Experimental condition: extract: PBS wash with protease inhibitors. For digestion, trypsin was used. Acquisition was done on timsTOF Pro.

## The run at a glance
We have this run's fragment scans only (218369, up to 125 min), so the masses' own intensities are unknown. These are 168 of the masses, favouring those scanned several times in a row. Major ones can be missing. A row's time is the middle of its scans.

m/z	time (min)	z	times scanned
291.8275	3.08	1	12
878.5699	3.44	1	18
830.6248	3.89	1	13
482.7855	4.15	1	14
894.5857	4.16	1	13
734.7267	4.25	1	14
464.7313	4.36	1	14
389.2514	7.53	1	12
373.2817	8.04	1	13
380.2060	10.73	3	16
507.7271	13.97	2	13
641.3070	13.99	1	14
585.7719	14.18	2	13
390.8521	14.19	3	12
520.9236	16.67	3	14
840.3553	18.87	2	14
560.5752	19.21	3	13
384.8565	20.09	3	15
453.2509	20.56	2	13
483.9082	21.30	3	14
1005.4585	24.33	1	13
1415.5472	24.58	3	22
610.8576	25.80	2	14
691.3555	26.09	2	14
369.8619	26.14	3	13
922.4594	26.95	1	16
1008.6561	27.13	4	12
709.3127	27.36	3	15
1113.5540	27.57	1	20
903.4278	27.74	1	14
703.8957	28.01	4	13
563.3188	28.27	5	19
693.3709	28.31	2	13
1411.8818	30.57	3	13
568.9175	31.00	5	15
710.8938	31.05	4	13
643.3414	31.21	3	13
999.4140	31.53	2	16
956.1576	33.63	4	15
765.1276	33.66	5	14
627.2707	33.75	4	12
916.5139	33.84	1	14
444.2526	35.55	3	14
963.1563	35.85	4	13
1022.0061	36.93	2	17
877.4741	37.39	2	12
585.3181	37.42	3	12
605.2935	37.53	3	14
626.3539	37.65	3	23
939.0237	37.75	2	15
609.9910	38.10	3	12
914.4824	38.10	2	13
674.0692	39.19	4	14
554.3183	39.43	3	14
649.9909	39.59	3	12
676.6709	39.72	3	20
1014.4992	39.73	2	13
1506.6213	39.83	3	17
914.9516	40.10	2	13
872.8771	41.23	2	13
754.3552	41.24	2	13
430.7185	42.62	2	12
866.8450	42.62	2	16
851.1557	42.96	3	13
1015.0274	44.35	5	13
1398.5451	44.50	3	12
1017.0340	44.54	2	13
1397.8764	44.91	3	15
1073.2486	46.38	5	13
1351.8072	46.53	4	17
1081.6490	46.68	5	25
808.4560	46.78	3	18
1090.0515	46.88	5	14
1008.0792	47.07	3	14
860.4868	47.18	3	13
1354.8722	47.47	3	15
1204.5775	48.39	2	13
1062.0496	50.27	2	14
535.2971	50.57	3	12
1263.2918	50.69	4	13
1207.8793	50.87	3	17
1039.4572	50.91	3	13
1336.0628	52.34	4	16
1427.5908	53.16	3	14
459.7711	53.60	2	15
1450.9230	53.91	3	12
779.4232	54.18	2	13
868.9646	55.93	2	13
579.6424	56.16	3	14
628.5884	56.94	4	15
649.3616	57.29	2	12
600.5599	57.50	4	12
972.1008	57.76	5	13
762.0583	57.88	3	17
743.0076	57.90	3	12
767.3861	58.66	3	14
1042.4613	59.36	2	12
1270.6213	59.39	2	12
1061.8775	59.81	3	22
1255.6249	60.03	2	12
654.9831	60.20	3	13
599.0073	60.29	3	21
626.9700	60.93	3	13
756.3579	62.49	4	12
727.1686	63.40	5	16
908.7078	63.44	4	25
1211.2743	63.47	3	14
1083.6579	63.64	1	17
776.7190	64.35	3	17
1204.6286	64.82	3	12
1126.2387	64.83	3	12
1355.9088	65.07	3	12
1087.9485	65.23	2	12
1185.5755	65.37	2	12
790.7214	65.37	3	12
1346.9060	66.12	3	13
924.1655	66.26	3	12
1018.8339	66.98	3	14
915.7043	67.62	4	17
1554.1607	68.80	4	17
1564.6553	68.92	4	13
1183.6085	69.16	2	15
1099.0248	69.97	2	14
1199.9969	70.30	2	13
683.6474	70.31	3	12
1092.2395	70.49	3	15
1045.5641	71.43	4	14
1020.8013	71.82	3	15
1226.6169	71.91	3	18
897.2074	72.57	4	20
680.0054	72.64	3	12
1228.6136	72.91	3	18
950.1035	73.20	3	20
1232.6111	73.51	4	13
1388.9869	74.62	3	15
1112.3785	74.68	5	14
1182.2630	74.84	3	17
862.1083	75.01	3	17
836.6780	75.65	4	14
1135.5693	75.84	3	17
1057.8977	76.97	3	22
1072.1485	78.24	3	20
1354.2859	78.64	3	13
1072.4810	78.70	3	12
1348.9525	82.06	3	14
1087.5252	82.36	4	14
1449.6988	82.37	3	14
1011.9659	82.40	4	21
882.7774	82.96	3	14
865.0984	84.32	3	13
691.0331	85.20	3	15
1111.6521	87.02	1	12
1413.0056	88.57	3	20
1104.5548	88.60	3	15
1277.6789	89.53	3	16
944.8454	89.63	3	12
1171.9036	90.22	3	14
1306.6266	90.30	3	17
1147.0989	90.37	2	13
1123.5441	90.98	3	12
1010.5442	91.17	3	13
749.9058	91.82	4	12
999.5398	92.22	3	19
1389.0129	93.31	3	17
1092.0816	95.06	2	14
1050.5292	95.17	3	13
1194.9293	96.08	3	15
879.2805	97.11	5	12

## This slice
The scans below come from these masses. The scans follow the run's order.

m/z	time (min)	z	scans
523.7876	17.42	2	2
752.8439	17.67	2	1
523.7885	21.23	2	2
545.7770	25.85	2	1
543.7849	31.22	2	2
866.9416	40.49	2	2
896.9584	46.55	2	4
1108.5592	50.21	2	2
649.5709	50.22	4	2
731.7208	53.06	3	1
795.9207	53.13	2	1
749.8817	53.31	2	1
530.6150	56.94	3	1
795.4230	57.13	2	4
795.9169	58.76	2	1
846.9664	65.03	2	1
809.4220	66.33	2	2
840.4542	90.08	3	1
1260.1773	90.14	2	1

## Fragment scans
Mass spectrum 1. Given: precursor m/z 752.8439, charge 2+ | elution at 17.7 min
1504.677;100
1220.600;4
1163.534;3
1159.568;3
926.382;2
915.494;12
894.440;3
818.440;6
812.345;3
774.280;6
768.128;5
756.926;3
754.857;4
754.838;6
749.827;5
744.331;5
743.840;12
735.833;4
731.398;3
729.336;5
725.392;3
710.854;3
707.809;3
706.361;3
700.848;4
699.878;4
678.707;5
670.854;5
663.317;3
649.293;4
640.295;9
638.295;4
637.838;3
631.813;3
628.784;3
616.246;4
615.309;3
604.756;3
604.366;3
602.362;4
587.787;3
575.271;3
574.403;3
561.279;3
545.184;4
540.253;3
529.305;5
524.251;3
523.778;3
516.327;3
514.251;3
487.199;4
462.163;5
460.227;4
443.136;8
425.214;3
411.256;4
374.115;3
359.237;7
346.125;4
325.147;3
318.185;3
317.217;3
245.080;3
Peaks accounted for:
mz,ion
359.237,y3 +ALR
602.362,y5 +KD
731.398,y6 +E
818.440,y7 +S
915.494,y8 +P
1159.568,y10 +DE
346.125,b3 +ETD
774.280,b7
514.251,y9-NH3^2
628.784,y11-H2O^2
443.136,b4-H2O
743.840,p-H2O^2
744.331,p-NH3^2
1504.677,p
Likeliest peptide: ETDDEPSEKDALR
Conf.: high, 99%
Runners-up: -

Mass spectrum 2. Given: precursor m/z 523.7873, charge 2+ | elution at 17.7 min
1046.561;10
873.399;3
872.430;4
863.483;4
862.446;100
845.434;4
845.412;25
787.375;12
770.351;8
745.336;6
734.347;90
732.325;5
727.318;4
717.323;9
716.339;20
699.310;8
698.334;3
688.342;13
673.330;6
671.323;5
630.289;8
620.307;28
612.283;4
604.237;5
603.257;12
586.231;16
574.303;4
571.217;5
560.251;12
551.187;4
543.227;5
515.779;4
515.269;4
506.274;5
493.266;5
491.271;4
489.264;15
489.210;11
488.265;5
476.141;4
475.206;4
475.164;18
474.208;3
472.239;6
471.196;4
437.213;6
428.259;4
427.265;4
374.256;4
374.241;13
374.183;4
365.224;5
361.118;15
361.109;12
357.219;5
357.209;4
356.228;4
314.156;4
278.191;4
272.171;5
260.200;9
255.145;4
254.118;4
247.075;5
Peaks accounted for:
mz,ion
260.200,y2 +IK
374.241,y3 +N
489.264,y4 +D
620.307,y5 +M
734.347,y6 +N
862.446,y7 +K
488.265,y8^2 +I
427.265,b4
673.330,b6 +MD
787.375,b7 +N
356.228,y3-H2O
357.209,y3-NH3
472.239,y4-NH3
716.339,y6-H2O
717.323,y6-NH3
845.412,y7-NH3
770.351,b7-NH3
515.269,p-NH3^2
1046.561,p
247.075,internal MD
361.118,internal NMD
374.183,internal KNM
489.210,internal KNMD
Likeliest peptide: AIKNMDNIK
Conf.: high, 98%
Runners-up: -

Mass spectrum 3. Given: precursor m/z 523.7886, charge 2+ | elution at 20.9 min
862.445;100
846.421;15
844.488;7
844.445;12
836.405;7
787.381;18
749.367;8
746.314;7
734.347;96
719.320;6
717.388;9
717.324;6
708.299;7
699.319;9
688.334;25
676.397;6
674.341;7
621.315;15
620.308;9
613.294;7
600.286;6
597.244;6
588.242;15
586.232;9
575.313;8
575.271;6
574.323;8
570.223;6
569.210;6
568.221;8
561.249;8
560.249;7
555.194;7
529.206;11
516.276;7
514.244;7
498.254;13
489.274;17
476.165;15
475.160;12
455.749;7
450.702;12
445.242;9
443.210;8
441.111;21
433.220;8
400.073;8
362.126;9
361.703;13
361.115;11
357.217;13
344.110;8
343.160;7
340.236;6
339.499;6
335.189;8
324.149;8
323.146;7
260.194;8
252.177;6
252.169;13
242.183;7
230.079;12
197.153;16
Same precursor as scan 2, but 3 min later. Recurring here: that scan's b7, y2, y4, y5, y6 and y7.
Peaks accounted for:
mz,ion
260.194,y2 +IK
489.274,y4 +DN
620.308,y5 +M
734.347,y6 +N
862.445,y7 +K
787.381,b7
357.217,y3-NH3
717.324,y6-NH3
844.445,y7-H2O
343.160,internal DNI
361.115,internal NMD
475.160,internal NMDN
Likeliest peptide: AIKNMDNIK
Conf.: high, 98%
Runners-up: -

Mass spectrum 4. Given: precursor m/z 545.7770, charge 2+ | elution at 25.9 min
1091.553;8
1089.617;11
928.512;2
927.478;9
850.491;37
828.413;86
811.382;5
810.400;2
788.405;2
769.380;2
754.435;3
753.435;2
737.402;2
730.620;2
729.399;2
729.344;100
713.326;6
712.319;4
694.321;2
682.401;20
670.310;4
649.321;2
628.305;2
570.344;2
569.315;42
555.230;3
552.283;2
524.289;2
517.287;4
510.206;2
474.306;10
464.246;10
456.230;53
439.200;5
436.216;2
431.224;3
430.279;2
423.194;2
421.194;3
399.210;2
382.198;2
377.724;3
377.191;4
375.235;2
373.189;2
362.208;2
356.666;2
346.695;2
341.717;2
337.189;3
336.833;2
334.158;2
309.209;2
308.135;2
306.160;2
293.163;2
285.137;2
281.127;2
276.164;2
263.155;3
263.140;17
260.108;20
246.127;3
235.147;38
Peaks accounted for:
mz,ion
399.210,y3 +SHR
456.230,y4 +G
569.315,y5 +L
729.344,y6 +C[+57.0215]
828.413,y7 +V
927.478,y8 +V
464.246,y8^2
263.140,b2 +YV
362.208,b3 +V
439.200,y4-NH3
552.283,y5-NH3
712.319,y6-NH3
356.666,y6-NH3^2
810.400,y7-H2O
811.382,y7-NH3
235.147,a2
260.108,internal VC[+57.0215]
373.189,internal VC[+57.0215]L
Likeliest peptide: YVVC[+57.0215]LGSHR
Conf.: high, 99%
Runners-up: -

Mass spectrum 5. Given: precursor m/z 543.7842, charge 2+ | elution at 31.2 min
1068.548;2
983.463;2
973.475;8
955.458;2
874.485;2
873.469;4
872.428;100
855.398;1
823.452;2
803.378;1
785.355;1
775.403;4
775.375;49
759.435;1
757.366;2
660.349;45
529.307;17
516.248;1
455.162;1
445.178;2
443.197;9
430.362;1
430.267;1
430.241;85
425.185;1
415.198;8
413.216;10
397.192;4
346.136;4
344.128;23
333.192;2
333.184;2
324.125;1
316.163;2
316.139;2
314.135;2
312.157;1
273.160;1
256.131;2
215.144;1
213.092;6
Peaks accounted for:
mz,ion
333.184,y3 +SAR
430.241,y4 +P
529.307,y5 +V
660.349,y6 +M
775.375,y7 +D
872.428,y8 +P
973.475,y9 +T
316.163,y3-NH3
413.216,y4-NH3
757.366,y7-H2O
855.398,y8-NH3
955.458,y9-H2O
256.131,internal PSA
314.135,internal TPD
344.128,internal PDM
415.198,internal MVPS
443.197,internal PDMV
Likeliest peptide: ITPDMVPSAR
Conf.: high, 99%
Runners-up: -

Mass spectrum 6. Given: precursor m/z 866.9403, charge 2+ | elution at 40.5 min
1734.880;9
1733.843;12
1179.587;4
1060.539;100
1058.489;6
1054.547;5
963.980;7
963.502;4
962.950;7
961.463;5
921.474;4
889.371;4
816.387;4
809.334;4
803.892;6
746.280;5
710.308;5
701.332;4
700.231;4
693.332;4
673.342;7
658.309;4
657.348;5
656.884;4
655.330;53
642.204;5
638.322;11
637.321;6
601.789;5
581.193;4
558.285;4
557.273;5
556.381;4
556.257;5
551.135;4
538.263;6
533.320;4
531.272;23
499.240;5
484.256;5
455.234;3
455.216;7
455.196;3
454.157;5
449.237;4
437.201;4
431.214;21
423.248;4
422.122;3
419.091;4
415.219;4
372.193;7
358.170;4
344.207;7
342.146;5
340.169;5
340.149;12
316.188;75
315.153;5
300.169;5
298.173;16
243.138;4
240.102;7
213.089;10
Peaks accounted for: none made
Likeliest peptide: no confident match

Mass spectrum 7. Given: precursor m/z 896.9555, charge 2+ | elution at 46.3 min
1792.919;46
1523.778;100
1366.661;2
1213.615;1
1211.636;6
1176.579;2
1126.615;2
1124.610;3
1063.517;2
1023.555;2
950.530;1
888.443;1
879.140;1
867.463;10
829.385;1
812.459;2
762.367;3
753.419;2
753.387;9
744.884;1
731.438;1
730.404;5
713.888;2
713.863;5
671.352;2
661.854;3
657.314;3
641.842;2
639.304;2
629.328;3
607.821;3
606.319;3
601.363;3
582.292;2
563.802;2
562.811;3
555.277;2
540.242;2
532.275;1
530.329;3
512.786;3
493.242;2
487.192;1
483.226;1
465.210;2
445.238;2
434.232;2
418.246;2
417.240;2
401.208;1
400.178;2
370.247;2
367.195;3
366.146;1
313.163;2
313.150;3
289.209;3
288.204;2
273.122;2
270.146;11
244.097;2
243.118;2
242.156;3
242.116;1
Peaks accounted for:
mz,ion
288.204,y2 +LR
417.240,y3 +E
530.329,y4 +L
601.363,y5 +A
730.404,y6 +E
867.463,y7 +H
1023.555,y9 +GV
1124.610,y10 +T
562.811,y10^2
1211.636,y11 +S
606.319,y11^2
641.842,y12^2 +A
713.863,y14^2 +SG
1523.778,y15 +P
270.146,b3 +[+27.9949]-AAV
367.195,b4 +P
582.292,b7 +SGA
1063.517,b12
753.387,y15-H2O^2
493.242,b6-H2O
888.443,p-NH3^2
1792.919,p
313.150,internal PSGA
Likeliest peptide: [+27.9949]-AAVPSGASTGVHEALELR
Conf.: fairly high, 85%
Runners-up: -

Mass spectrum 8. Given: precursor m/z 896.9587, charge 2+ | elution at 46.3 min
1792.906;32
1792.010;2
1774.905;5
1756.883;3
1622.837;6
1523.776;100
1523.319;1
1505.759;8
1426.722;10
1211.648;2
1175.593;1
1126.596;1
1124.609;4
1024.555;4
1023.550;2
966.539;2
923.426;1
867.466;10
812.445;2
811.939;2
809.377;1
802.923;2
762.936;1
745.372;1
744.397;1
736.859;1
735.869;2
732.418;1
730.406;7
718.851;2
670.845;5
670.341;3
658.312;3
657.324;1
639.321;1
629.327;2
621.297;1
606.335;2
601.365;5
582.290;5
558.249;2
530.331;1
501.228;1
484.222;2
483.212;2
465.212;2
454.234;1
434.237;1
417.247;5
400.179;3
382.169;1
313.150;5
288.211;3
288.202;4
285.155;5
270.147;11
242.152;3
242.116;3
Same precursor as scan 7 and at about the same time. The peaks in common include that scan's y4, y5, y6, y7, y9, y10, y11 and y15.
Peaks accounted for:
mz,ion
288.202,y2 +LR
417.247,y3 +E
530.331,y4 +L
601.365,y5 +A
730.406,y6 +E
867.466,y7 +H
966.539,y8 +V
1023.550,y9 +G
1124.609,y10 +T
1211.648,y11 +S
670.341,y13^2 +GA
1426.722,y14 +S
1523.776,y15 +P
1622.837,y16 +V
811.939,y16^2
270.147,b3 +[+27.9949]-AAV
454.234,b5 +PS
582.290,b7 +GA
1505.759,y15-H2O
802.923,y16-H2O^2
809.377,b10-H2O
242.152,a3
242.116,internal PSG
313.150,internal PSGA
400.179,internal PSGAS
501.228,internal PSGAST
812.445,y16^2 M+1
Likeliest peptide: [+27.9949]-AAVPSGASTGVHEALELR
Conf.: fairly high, 90%
Runners-up: -

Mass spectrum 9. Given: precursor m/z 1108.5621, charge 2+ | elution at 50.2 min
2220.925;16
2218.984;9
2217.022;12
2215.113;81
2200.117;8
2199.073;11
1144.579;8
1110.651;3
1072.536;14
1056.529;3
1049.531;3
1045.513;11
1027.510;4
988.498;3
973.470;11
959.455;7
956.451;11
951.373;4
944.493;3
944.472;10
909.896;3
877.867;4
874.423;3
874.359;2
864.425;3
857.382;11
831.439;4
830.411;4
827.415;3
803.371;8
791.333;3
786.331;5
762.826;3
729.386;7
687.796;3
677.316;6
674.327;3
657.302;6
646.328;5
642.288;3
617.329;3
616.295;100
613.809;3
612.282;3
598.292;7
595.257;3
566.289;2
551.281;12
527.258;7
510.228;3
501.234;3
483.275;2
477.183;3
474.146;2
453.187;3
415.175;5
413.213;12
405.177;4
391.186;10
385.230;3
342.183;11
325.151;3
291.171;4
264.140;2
Peaks accounted for:
mz,ion
391.186,y3 +EDK
616.295,y5 +PQ
729.386,y6 +I
830.411,y7 +T
944.472,y8 +N
1045.513,y9 +T
1144.579,y10 +V
342.183,b3 +INN
413.213,b4 +A
527.258,b5 +N
674.327,b6 +F
803.371,b7 +E
973.470,b9 +AV
1072.536,b10 +V
501.234,y4-H2O
598.292,y5-H2O
1027.510,y9-H2O
613.809,y11-NH3^2
325.151,b3-NH3
510.228,b5-NH3
657.302,b6-NH3
786.331,b7-NH3
857.382,b8-NH3
956.451,b9-NH3
646.328,a6
Likeliest peptide: INNANFEAVVVTNTIPQEDK
Conf.: high, 99%
Runners-up: -

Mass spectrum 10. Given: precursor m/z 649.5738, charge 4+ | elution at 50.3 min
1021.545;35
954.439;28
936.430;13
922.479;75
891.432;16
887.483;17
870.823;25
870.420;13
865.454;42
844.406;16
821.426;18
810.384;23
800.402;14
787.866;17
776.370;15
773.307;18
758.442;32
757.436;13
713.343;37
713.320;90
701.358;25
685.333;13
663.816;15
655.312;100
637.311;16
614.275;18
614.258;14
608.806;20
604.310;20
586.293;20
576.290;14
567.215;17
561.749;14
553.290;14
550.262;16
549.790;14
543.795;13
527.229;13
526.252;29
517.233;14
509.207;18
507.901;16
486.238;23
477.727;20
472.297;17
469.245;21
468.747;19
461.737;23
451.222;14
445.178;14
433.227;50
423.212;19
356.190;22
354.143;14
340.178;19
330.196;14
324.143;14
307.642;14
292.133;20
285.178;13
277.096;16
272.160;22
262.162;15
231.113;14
Peaks accounted for:
mz,ion
469.245,y5
655.312,y7 +GE
865.454,y9 +PL
433.227,y9^2
922.479,y10 +G
461.737,y10^2
1021.545,y11 +V
821.426,y16^2
608.806,y24^4
292.133,b2 +YQ
614.275,b5 +GQH
307.642,b5^2
713.343,b6 +V
810.384,b7 +P
954.439,b9 +GS
477.727,b9^2
526.252,b10^2 +P
663.816,b12^2 +FQ
787.866,b14^2 +FT
637.311,y7-H2O
553.290,y12-NH3^2
936.430,b9-H2O
486.238,internal PGSPF
Likeliest peptide: YQGQHVPGSPFQFTVGPLGEGGAHK
Conf.: high, 99%
Runners-up: -

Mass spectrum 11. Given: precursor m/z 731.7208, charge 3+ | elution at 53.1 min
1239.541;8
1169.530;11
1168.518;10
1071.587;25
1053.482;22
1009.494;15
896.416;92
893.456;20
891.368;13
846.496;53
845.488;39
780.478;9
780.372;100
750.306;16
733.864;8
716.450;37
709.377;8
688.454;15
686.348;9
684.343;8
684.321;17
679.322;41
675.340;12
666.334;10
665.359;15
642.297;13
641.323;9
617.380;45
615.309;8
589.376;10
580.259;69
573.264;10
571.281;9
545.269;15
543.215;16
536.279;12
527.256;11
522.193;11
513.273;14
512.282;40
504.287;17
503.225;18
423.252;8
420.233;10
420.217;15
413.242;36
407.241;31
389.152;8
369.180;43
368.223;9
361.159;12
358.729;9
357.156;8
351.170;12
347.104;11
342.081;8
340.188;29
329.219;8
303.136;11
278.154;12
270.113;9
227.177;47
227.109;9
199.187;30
Peaks accounted for:
mz,ion
512.282,y4
684.321,y6 +GD
896.416,y8 +PD
1009.494,y9 +L
407.241,b4
504.287,b5 +P
617.380,b6 +I
716.450,b7 +V
358.729,b7^2
845.488,b8 +E
423.252,b8^2
1071.587,b10 +PE
666.334,y12-NH3^2
780.372,y14-NH3^2
688.454,a7
340.188,internal PEI
522.193,internal PDGDH
Likeliest peptide: HGIVPIVEPEILPDGDHDLK
Conf.: high, 99%
Runners-up: -

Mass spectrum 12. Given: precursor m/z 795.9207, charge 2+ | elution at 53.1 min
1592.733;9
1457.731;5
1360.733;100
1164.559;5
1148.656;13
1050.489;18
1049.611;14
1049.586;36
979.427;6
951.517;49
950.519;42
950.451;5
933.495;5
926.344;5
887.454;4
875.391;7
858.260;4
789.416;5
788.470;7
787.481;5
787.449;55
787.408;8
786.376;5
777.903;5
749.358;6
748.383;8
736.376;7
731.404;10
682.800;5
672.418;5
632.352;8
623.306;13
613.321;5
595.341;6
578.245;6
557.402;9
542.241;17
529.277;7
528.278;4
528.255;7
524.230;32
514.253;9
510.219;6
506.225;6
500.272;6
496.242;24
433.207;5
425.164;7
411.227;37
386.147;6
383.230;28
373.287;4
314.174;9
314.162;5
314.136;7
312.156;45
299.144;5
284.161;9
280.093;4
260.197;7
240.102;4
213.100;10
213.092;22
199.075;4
Peaks accounted for:
mz,ion
260.197,y2 +LK
373.287,y3 +L
557.402,y5 +IA
672.418,y6 +D
787.449,y7 +N[+0.9840]
950.519,y8 +Y
1049.586,y9 +V
1148.656,y10 +V
632.352,y11^2 +D
1360.733,y12 +P
731.404,y13^2 +T
542.241,b5
933.495,y8-NH3
425.164,b4-H2O
524.230,b5-H2O
623.306,b6-H2O
786.376,b7-H2O
514.253,a5
787.408,p-NH3^2
312.156,internal PDV
314.136,internal TPD
951.517,y8 M+1
Likeliest peptide: ETPDVVYN[+0.9840]DIALLK
Conf.: high, 98%
Runners-up: -

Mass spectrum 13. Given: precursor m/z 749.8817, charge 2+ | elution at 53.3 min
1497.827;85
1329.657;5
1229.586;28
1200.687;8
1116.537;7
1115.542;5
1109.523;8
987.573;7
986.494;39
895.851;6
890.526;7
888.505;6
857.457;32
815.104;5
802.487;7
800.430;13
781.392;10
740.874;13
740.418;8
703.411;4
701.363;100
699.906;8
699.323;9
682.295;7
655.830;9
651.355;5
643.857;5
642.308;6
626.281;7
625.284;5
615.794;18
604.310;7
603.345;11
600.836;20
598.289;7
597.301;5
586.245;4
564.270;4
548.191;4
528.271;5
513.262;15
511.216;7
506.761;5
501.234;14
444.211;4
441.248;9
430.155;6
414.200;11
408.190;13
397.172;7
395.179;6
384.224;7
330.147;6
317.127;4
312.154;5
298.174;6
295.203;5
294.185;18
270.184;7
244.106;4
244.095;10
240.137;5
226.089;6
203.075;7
Peaks accounted for:
mz,ion
294.185,y2 +FK
441.248,y3 +F
604.310,y4 +Y
701.363,y5 +P
800.430,y6 +V
857.457,y7 +G
986.494,y8 +E
1115.542,y9 +E
1229.586,y10 +N
270.184,b3 +VAV
384.224,b4 +N
513.262,b5 +E
642.308,b6 +E
699.323,b7 +G
655.830,y11-H2O^2
625.284,b6-NH3
682.295,b7-NH3
740.874,p-H2O^2
408.190,internal PYF
414.200,internal AVNE
430.155,internal NEEG
1116.537,y9 M+1
Likeliest peptide: VAVNEEGVPYFFK
Conf.: high, 99%
Runners-up: -

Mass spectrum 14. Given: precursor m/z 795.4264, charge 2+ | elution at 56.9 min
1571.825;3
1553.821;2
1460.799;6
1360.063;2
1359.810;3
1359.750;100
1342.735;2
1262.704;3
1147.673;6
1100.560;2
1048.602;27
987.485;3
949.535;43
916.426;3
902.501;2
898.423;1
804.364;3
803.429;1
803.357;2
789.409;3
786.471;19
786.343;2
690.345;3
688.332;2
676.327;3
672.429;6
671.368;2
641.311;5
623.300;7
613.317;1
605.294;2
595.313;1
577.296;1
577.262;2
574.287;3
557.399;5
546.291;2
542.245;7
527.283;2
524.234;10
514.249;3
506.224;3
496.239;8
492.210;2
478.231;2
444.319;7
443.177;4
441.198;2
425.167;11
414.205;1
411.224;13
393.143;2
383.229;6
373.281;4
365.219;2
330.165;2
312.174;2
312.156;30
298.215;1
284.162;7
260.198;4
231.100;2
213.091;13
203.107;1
Compared with scan 12, this peptide measures about 0.99 Da lighter. Shared peaks include scan 12's b5, y2, y3, y5 and y6. Shifted by that mass: that scan's y7 to 786.471, y8 to 949.535, y9 to 1048.602, y10 to 1147.673, y12 to 1359.750.
Peaks accounted for:
mz,ion
260.198,y2 +LK
373.281,y3 +L
444.319,y4 +A
557.399,y5 +I
672.429,y6 +D
786.471,y7 +N
949.535,y8 +Y
1048.602,y9 +V
1147.673,y10 +V
1262.704,y11 +D
1359.750,y12 +P
1460.799,y13 +T
231.100,b2 +ET
443.177,b4 +PD
542.245,b5 +V
641.311,b6 +V
1342.735,y12-NH3
671.368,y12-H2O^2
425.167,b4-H2O
524.234,b5-H2O
623.300,b6-H2O
514.249,a5
613.317,a6
298.215,internal IAL
312.156,internal PDV
393.143,internal YND
411.224,internal PDVV
492.210,internal VYND
506.224,internal YNDI
574.287,internal PDVVY
688.332,internal PDVVYN
Likeliest peptide: ETPDVVYNDIALLK
Conf.: high, 99%
Runners-up: -

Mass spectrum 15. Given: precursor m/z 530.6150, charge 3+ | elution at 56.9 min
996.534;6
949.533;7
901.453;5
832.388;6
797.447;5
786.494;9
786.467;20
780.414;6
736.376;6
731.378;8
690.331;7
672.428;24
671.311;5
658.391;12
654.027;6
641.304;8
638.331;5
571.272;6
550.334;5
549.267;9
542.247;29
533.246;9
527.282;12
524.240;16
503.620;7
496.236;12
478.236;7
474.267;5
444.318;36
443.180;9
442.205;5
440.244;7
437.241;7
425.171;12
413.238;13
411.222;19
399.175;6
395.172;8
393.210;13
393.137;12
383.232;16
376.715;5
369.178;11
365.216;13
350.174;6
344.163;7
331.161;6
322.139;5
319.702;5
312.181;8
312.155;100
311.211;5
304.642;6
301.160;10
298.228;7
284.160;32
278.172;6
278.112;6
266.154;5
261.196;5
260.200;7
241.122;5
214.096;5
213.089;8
Same neutral mass as scan 14, at another charge and at about the same time. The peaks in common include that scan's b4, b5, b6, y2, y4, y6, y7 and y8.
Peaks accounted for:
mz,ion
260.200,y2 +LK
444.318,y4 +AL
672.428,y6 +DI
786.467,y7 +N
949.533,y8 +Y
443.180,b4
542.247,b5 +V
641.304,b6 +V
213.089,b2-H2O
425.171,b4-H2O
524.240,b5-H2O
312.155,internal PDV
411.222,internal PDVV
413.238,internal DIAL
Likeliest peptide: ETPDVVYNDIALLK
Conf.: high, 99%
Runners-up: -

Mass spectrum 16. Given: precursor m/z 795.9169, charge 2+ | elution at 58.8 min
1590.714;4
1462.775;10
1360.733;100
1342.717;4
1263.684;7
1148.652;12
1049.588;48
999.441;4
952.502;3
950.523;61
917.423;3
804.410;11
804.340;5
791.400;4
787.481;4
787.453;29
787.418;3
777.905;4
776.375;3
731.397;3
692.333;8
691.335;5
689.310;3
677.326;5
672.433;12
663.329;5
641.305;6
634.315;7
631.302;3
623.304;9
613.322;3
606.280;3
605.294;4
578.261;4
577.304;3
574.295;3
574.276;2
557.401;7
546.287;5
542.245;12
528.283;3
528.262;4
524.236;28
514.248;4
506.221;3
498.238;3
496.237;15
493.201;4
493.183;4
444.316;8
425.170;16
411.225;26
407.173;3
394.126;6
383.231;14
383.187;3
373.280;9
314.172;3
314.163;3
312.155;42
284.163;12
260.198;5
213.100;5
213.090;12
Same precursor as scan 12, but 6 min later. Shared peaks include that scan's y5, y6, y7, y8, y9, y10, y12 and y13^2.
Peaks accounted for:
mz,ion
260.198,y2 +LK
373.280,y3 +L
444.316,y4 +A
557.401,y5 +I
672.433,y6 +D
787.453,y7 +N[+0.9840]
950.523,y8 +Y
1049.588,y9 +V
1148.652,y10 +V
1263.684,y11 +D
1360.733,y12 +P
731.397,y13^2 +T
542.245,b5
641.305,b6 +V
1342.717,y12-H2O
213.090,b2-H2O
425.170,b4-H2O
524.236,b5-H2O
623.304,b6-H2O
514.248,a5
613.322,a6
312.155,internal PDV
314.172,internal DVV
394.126,internal YN[+0.9840]D
411.225,internal PDVV
689.310,internal PDVVYN[+0.9840]
Likeliest peptide: ETPDVVYN[+0.9840]DIALLK
Conf.: high, 99%
Runners-up: -

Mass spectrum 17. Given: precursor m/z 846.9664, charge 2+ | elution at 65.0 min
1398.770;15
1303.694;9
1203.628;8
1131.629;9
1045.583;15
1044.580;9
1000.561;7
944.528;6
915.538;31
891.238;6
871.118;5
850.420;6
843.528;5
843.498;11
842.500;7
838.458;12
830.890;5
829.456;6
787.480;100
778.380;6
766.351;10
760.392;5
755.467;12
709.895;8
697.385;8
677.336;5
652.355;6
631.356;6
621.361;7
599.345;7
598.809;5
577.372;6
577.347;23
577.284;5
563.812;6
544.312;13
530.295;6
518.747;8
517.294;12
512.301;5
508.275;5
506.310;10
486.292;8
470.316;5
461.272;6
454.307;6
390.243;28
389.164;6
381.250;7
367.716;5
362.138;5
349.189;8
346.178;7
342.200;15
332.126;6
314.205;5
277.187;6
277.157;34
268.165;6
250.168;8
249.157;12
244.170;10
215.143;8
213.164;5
Peaks accounted for:
mz,ion
506.310,y4
577.347,y5 +A
787.480,y7 +PI
915.538,y8 +Q
1044.580,y9 +E
1131.629,y10 +S
1303.694,y12 +AT
652.355,y12^2
277.157,b2 +YL
390.243,b3 +I
461.272,b4 +A
1398.770,y13-H2O
544.312,b5-H2O
631.356,b6-H2O
760.392,b7-H2O
249.157,a2
838.458,p-NH3^2
389.164,internal ATSE
Likeliest peptide: YLIATSEQPIAAFLR
Conf.: high, 99%
Runners-up: -

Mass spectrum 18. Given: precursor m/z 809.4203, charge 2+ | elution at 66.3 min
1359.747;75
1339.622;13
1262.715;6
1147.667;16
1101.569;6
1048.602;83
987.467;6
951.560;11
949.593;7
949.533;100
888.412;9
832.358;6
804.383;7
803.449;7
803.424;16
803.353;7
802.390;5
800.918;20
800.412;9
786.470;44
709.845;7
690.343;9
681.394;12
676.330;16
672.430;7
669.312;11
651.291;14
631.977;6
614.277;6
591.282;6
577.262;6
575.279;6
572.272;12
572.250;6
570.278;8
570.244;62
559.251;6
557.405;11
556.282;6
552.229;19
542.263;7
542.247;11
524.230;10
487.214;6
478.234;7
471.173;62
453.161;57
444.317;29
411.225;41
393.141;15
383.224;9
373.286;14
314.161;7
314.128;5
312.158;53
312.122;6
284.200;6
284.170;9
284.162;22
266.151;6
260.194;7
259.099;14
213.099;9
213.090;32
Against scan 14, this peptide measures about 27.99 Da heavier. The peaks in common include scan 14's y5, y6, y7, y8, y9, y10, y11 and y12. Shifted by that mass: scan 14's b4 to 471.173, b5 to 570.244, b6 to 669.312.
Peaks accounted for:
mz,ion
260.194,y2 +LK
373.286,y3 +L
444.317,y4 +A
557.405,y5 +I
672.430,y6 +D
786.470,y7 +N
949.533,y8 +Y
1048.602,y9 +V
1147.667,y10 +V
1262.715,y11 +D
1359.747,y12 +P
471.173,b4
570.244,b5 +V
669.312,b6 +V
832.358,b7 +Y
453.161,b4-H2O
552.229,b5-H2O
651.291,b6-H2O
542.247,a5
800.412,p-H2O^2
800.918,p-NH3^2
312.158,internal PDV
393.141,internal YND
411.225,internal PDVV
Likeliest peptide: [+27.9949]-ETPDVVYNDIALLK
Conf.: fairly high, 85%
Runners-up: -

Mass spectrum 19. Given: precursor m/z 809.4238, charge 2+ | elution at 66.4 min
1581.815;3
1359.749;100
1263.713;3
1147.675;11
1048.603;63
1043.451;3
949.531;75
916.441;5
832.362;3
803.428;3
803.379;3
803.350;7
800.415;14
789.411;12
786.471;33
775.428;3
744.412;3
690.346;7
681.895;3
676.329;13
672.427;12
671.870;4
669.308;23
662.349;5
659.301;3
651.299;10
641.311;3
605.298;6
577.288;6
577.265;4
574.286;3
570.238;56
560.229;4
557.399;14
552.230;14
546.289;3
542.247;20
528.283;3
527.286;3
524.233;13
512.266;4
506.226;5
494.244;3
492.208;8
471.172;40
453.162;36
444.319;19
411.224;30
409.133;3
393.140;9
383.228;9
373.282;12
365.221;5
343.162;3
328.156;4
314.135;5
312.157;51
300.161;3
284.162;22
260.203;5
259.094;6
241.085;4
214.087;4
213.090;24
Same precursor as scan 18 and at about the same time. Recurring here: scan 18's y4, y5, y6, y7, y8, y9, y10 and y12.
Peaks accounted for:
mz,ion
373.282,y3 +LLK
444.319,y4 +A
557.399,y5 +I
672.427,y6 +D
786.471,y7 +N
949.531,y8 +Y
1048.603,y9 +V
1147.675,y10 +V
1359.749,y12 +PD
259.094,b2 +[+27.9949]-ET
471.172,b4 +PD
570.238,b5 +V
669.308,b6 +V
832.362,b7 +Y
671.870,y12-NH3^2
241.085,b2-H2O
453.162,b4-H2O
552.230,b5-H2O
651.299,b6-H2O
328.156,a3
542.247,a5
641.311,a6
800.415,p-H2O^2
312.157,internal PDV
314.135,internal TPD
343.162,internal NDI
393.140,internal YND
411.224,internal PDVV
492.208,internal VYND
506.226,internal YNDI
574.286,internal PDVVY
Likeliest peptide: [+27.9949]-ETPDVVYNDIALLK
Conf.: fairly high, 90%
Runners-up: -

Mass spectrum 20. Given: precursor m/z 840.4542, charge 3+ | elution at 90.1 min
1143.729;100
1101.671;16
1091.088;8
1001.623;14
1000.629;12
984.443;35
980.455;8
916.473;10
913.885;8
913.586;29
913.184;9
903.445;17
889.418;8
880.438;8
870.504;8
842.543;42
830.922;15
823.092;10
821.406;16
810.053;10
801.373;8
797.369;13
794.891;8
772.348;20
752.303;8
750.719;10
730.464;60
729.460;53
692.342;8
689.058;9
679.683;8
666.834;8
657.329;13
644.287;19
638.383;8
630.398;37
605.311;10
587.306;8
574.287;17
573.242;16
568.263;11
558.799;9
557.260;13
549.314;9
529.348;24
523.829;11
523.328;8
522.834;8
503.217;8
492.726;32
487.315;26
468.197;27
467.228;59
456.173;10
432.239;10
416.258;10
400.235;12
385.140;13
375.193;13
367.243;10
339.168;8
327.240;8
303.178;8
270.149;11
Peaks accounted for:
mz,ion
303.178,y2 +QR
416.258,y3 +L
529.348,y4 +I
630.398,y5 +T
729.460,y6 +V
842.543,y7 +L
913.586,y8 +A
1000.629,y9 +S
1101.671,y10 +T
375.193,b4
574.287,b6 +QA
903.445,b9 +TDI
270.149,b3-H2O
557.260,b6-NH3
657.329,b7-H2O
772.348,b8-H2O
Likeliest peptide: SSLSQATDIIVDTSTSALVTILQR
Conf.: high, 99%
Runners-up: -

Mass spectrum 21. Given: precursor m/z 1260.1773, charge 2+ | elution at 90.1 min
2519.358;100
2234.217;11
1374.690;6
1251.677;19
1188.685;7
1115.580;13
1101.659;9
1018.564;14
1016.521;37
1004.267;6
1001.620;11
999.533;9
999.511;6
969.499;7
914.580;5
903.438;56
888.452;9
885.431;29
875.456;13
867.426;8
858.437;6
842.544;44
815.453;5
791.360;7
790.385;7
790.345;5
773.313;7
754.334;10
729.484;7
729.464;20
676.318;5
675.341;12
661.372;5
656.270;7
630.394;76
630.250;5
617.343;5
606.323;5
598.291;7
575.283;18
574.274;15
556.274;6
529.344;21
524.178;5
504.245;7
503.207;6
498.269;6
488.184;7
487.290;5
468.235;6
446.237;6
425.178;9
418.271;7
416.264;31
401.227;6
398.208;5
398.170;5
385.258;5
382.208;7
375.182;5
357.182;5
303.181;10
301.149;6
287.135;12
Same neutral mass as scan 20, at another charge and at about the same time. Recurring here: scan 20's b9, y2, y3, y4, y5, y6, y7 and y10.
Peaks accounted for:
mz,ion
303.181,y2 +QR
416.264,y3 +L
529.344,y4 +I
630.394,y5 +T
729.464,y6 +V
842.544,y7 +L
1101.659,y10 +TSA
1188.685,y11 +S
375.182,b4
574.274,b6 +QA
675.341,b7 +T
790.345,b8 +D
903.438,b9 +I
1016.521,b10 +I
1115.580,b11 +V
357.182,b4-H2O
556.274,b6-H2O
885.431,b9-H2O
999.511,b10-NH3
1251.677,p-NH3^2
2519.358,p
287.135,internal SQA
301.149,internal QAT
Likeliest peptide: SSLSQATDIIVDTSTSALVTILQR
Conf.: high, 99%
Runners-up: -

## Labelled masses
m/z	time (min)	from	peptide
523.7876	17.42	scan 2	AIKNMDNIK
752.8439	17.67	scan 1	ETDDEPSEKDALR
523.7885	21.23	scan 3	AIKNMDNIK
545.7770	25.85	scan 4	YVVC[+57.0215]LGSHR
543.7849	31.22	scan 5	ITPDMVPSAR
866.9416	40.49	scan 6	unknown
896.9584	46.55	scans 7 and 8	[+27.9949]-AAVPSGASTGVHEALELR
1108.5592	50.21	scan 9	INNANFEAVVVTNTIPQEDK
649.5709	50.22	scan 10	YQGQHVPGSPFQFTVGPLGEGGAHK
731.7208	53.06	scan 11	HGIVPIVEPEILPDGDHDLK
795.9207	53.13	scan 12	ETPDVVYN[+0.9840]DIALLK
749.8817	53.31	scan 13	VAVNEEGVPYFFK
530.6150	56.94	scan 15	ETPDVVYNDIALLK
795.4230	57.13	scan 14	ETPDVVYNDIALLK
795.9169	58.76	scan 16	ETPDVVYN[+0.9840]DIALLK
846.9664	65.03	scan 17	YLIATSEQPIAAFLR
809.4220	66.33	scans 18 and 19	[+27.9949]-ETPDVVYNDIALLK
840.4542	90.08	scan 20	SSLSQATDIIVDTSTSALVTILQR
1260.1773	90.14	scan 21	SSLSQATDIIVDTSTSALVTILQR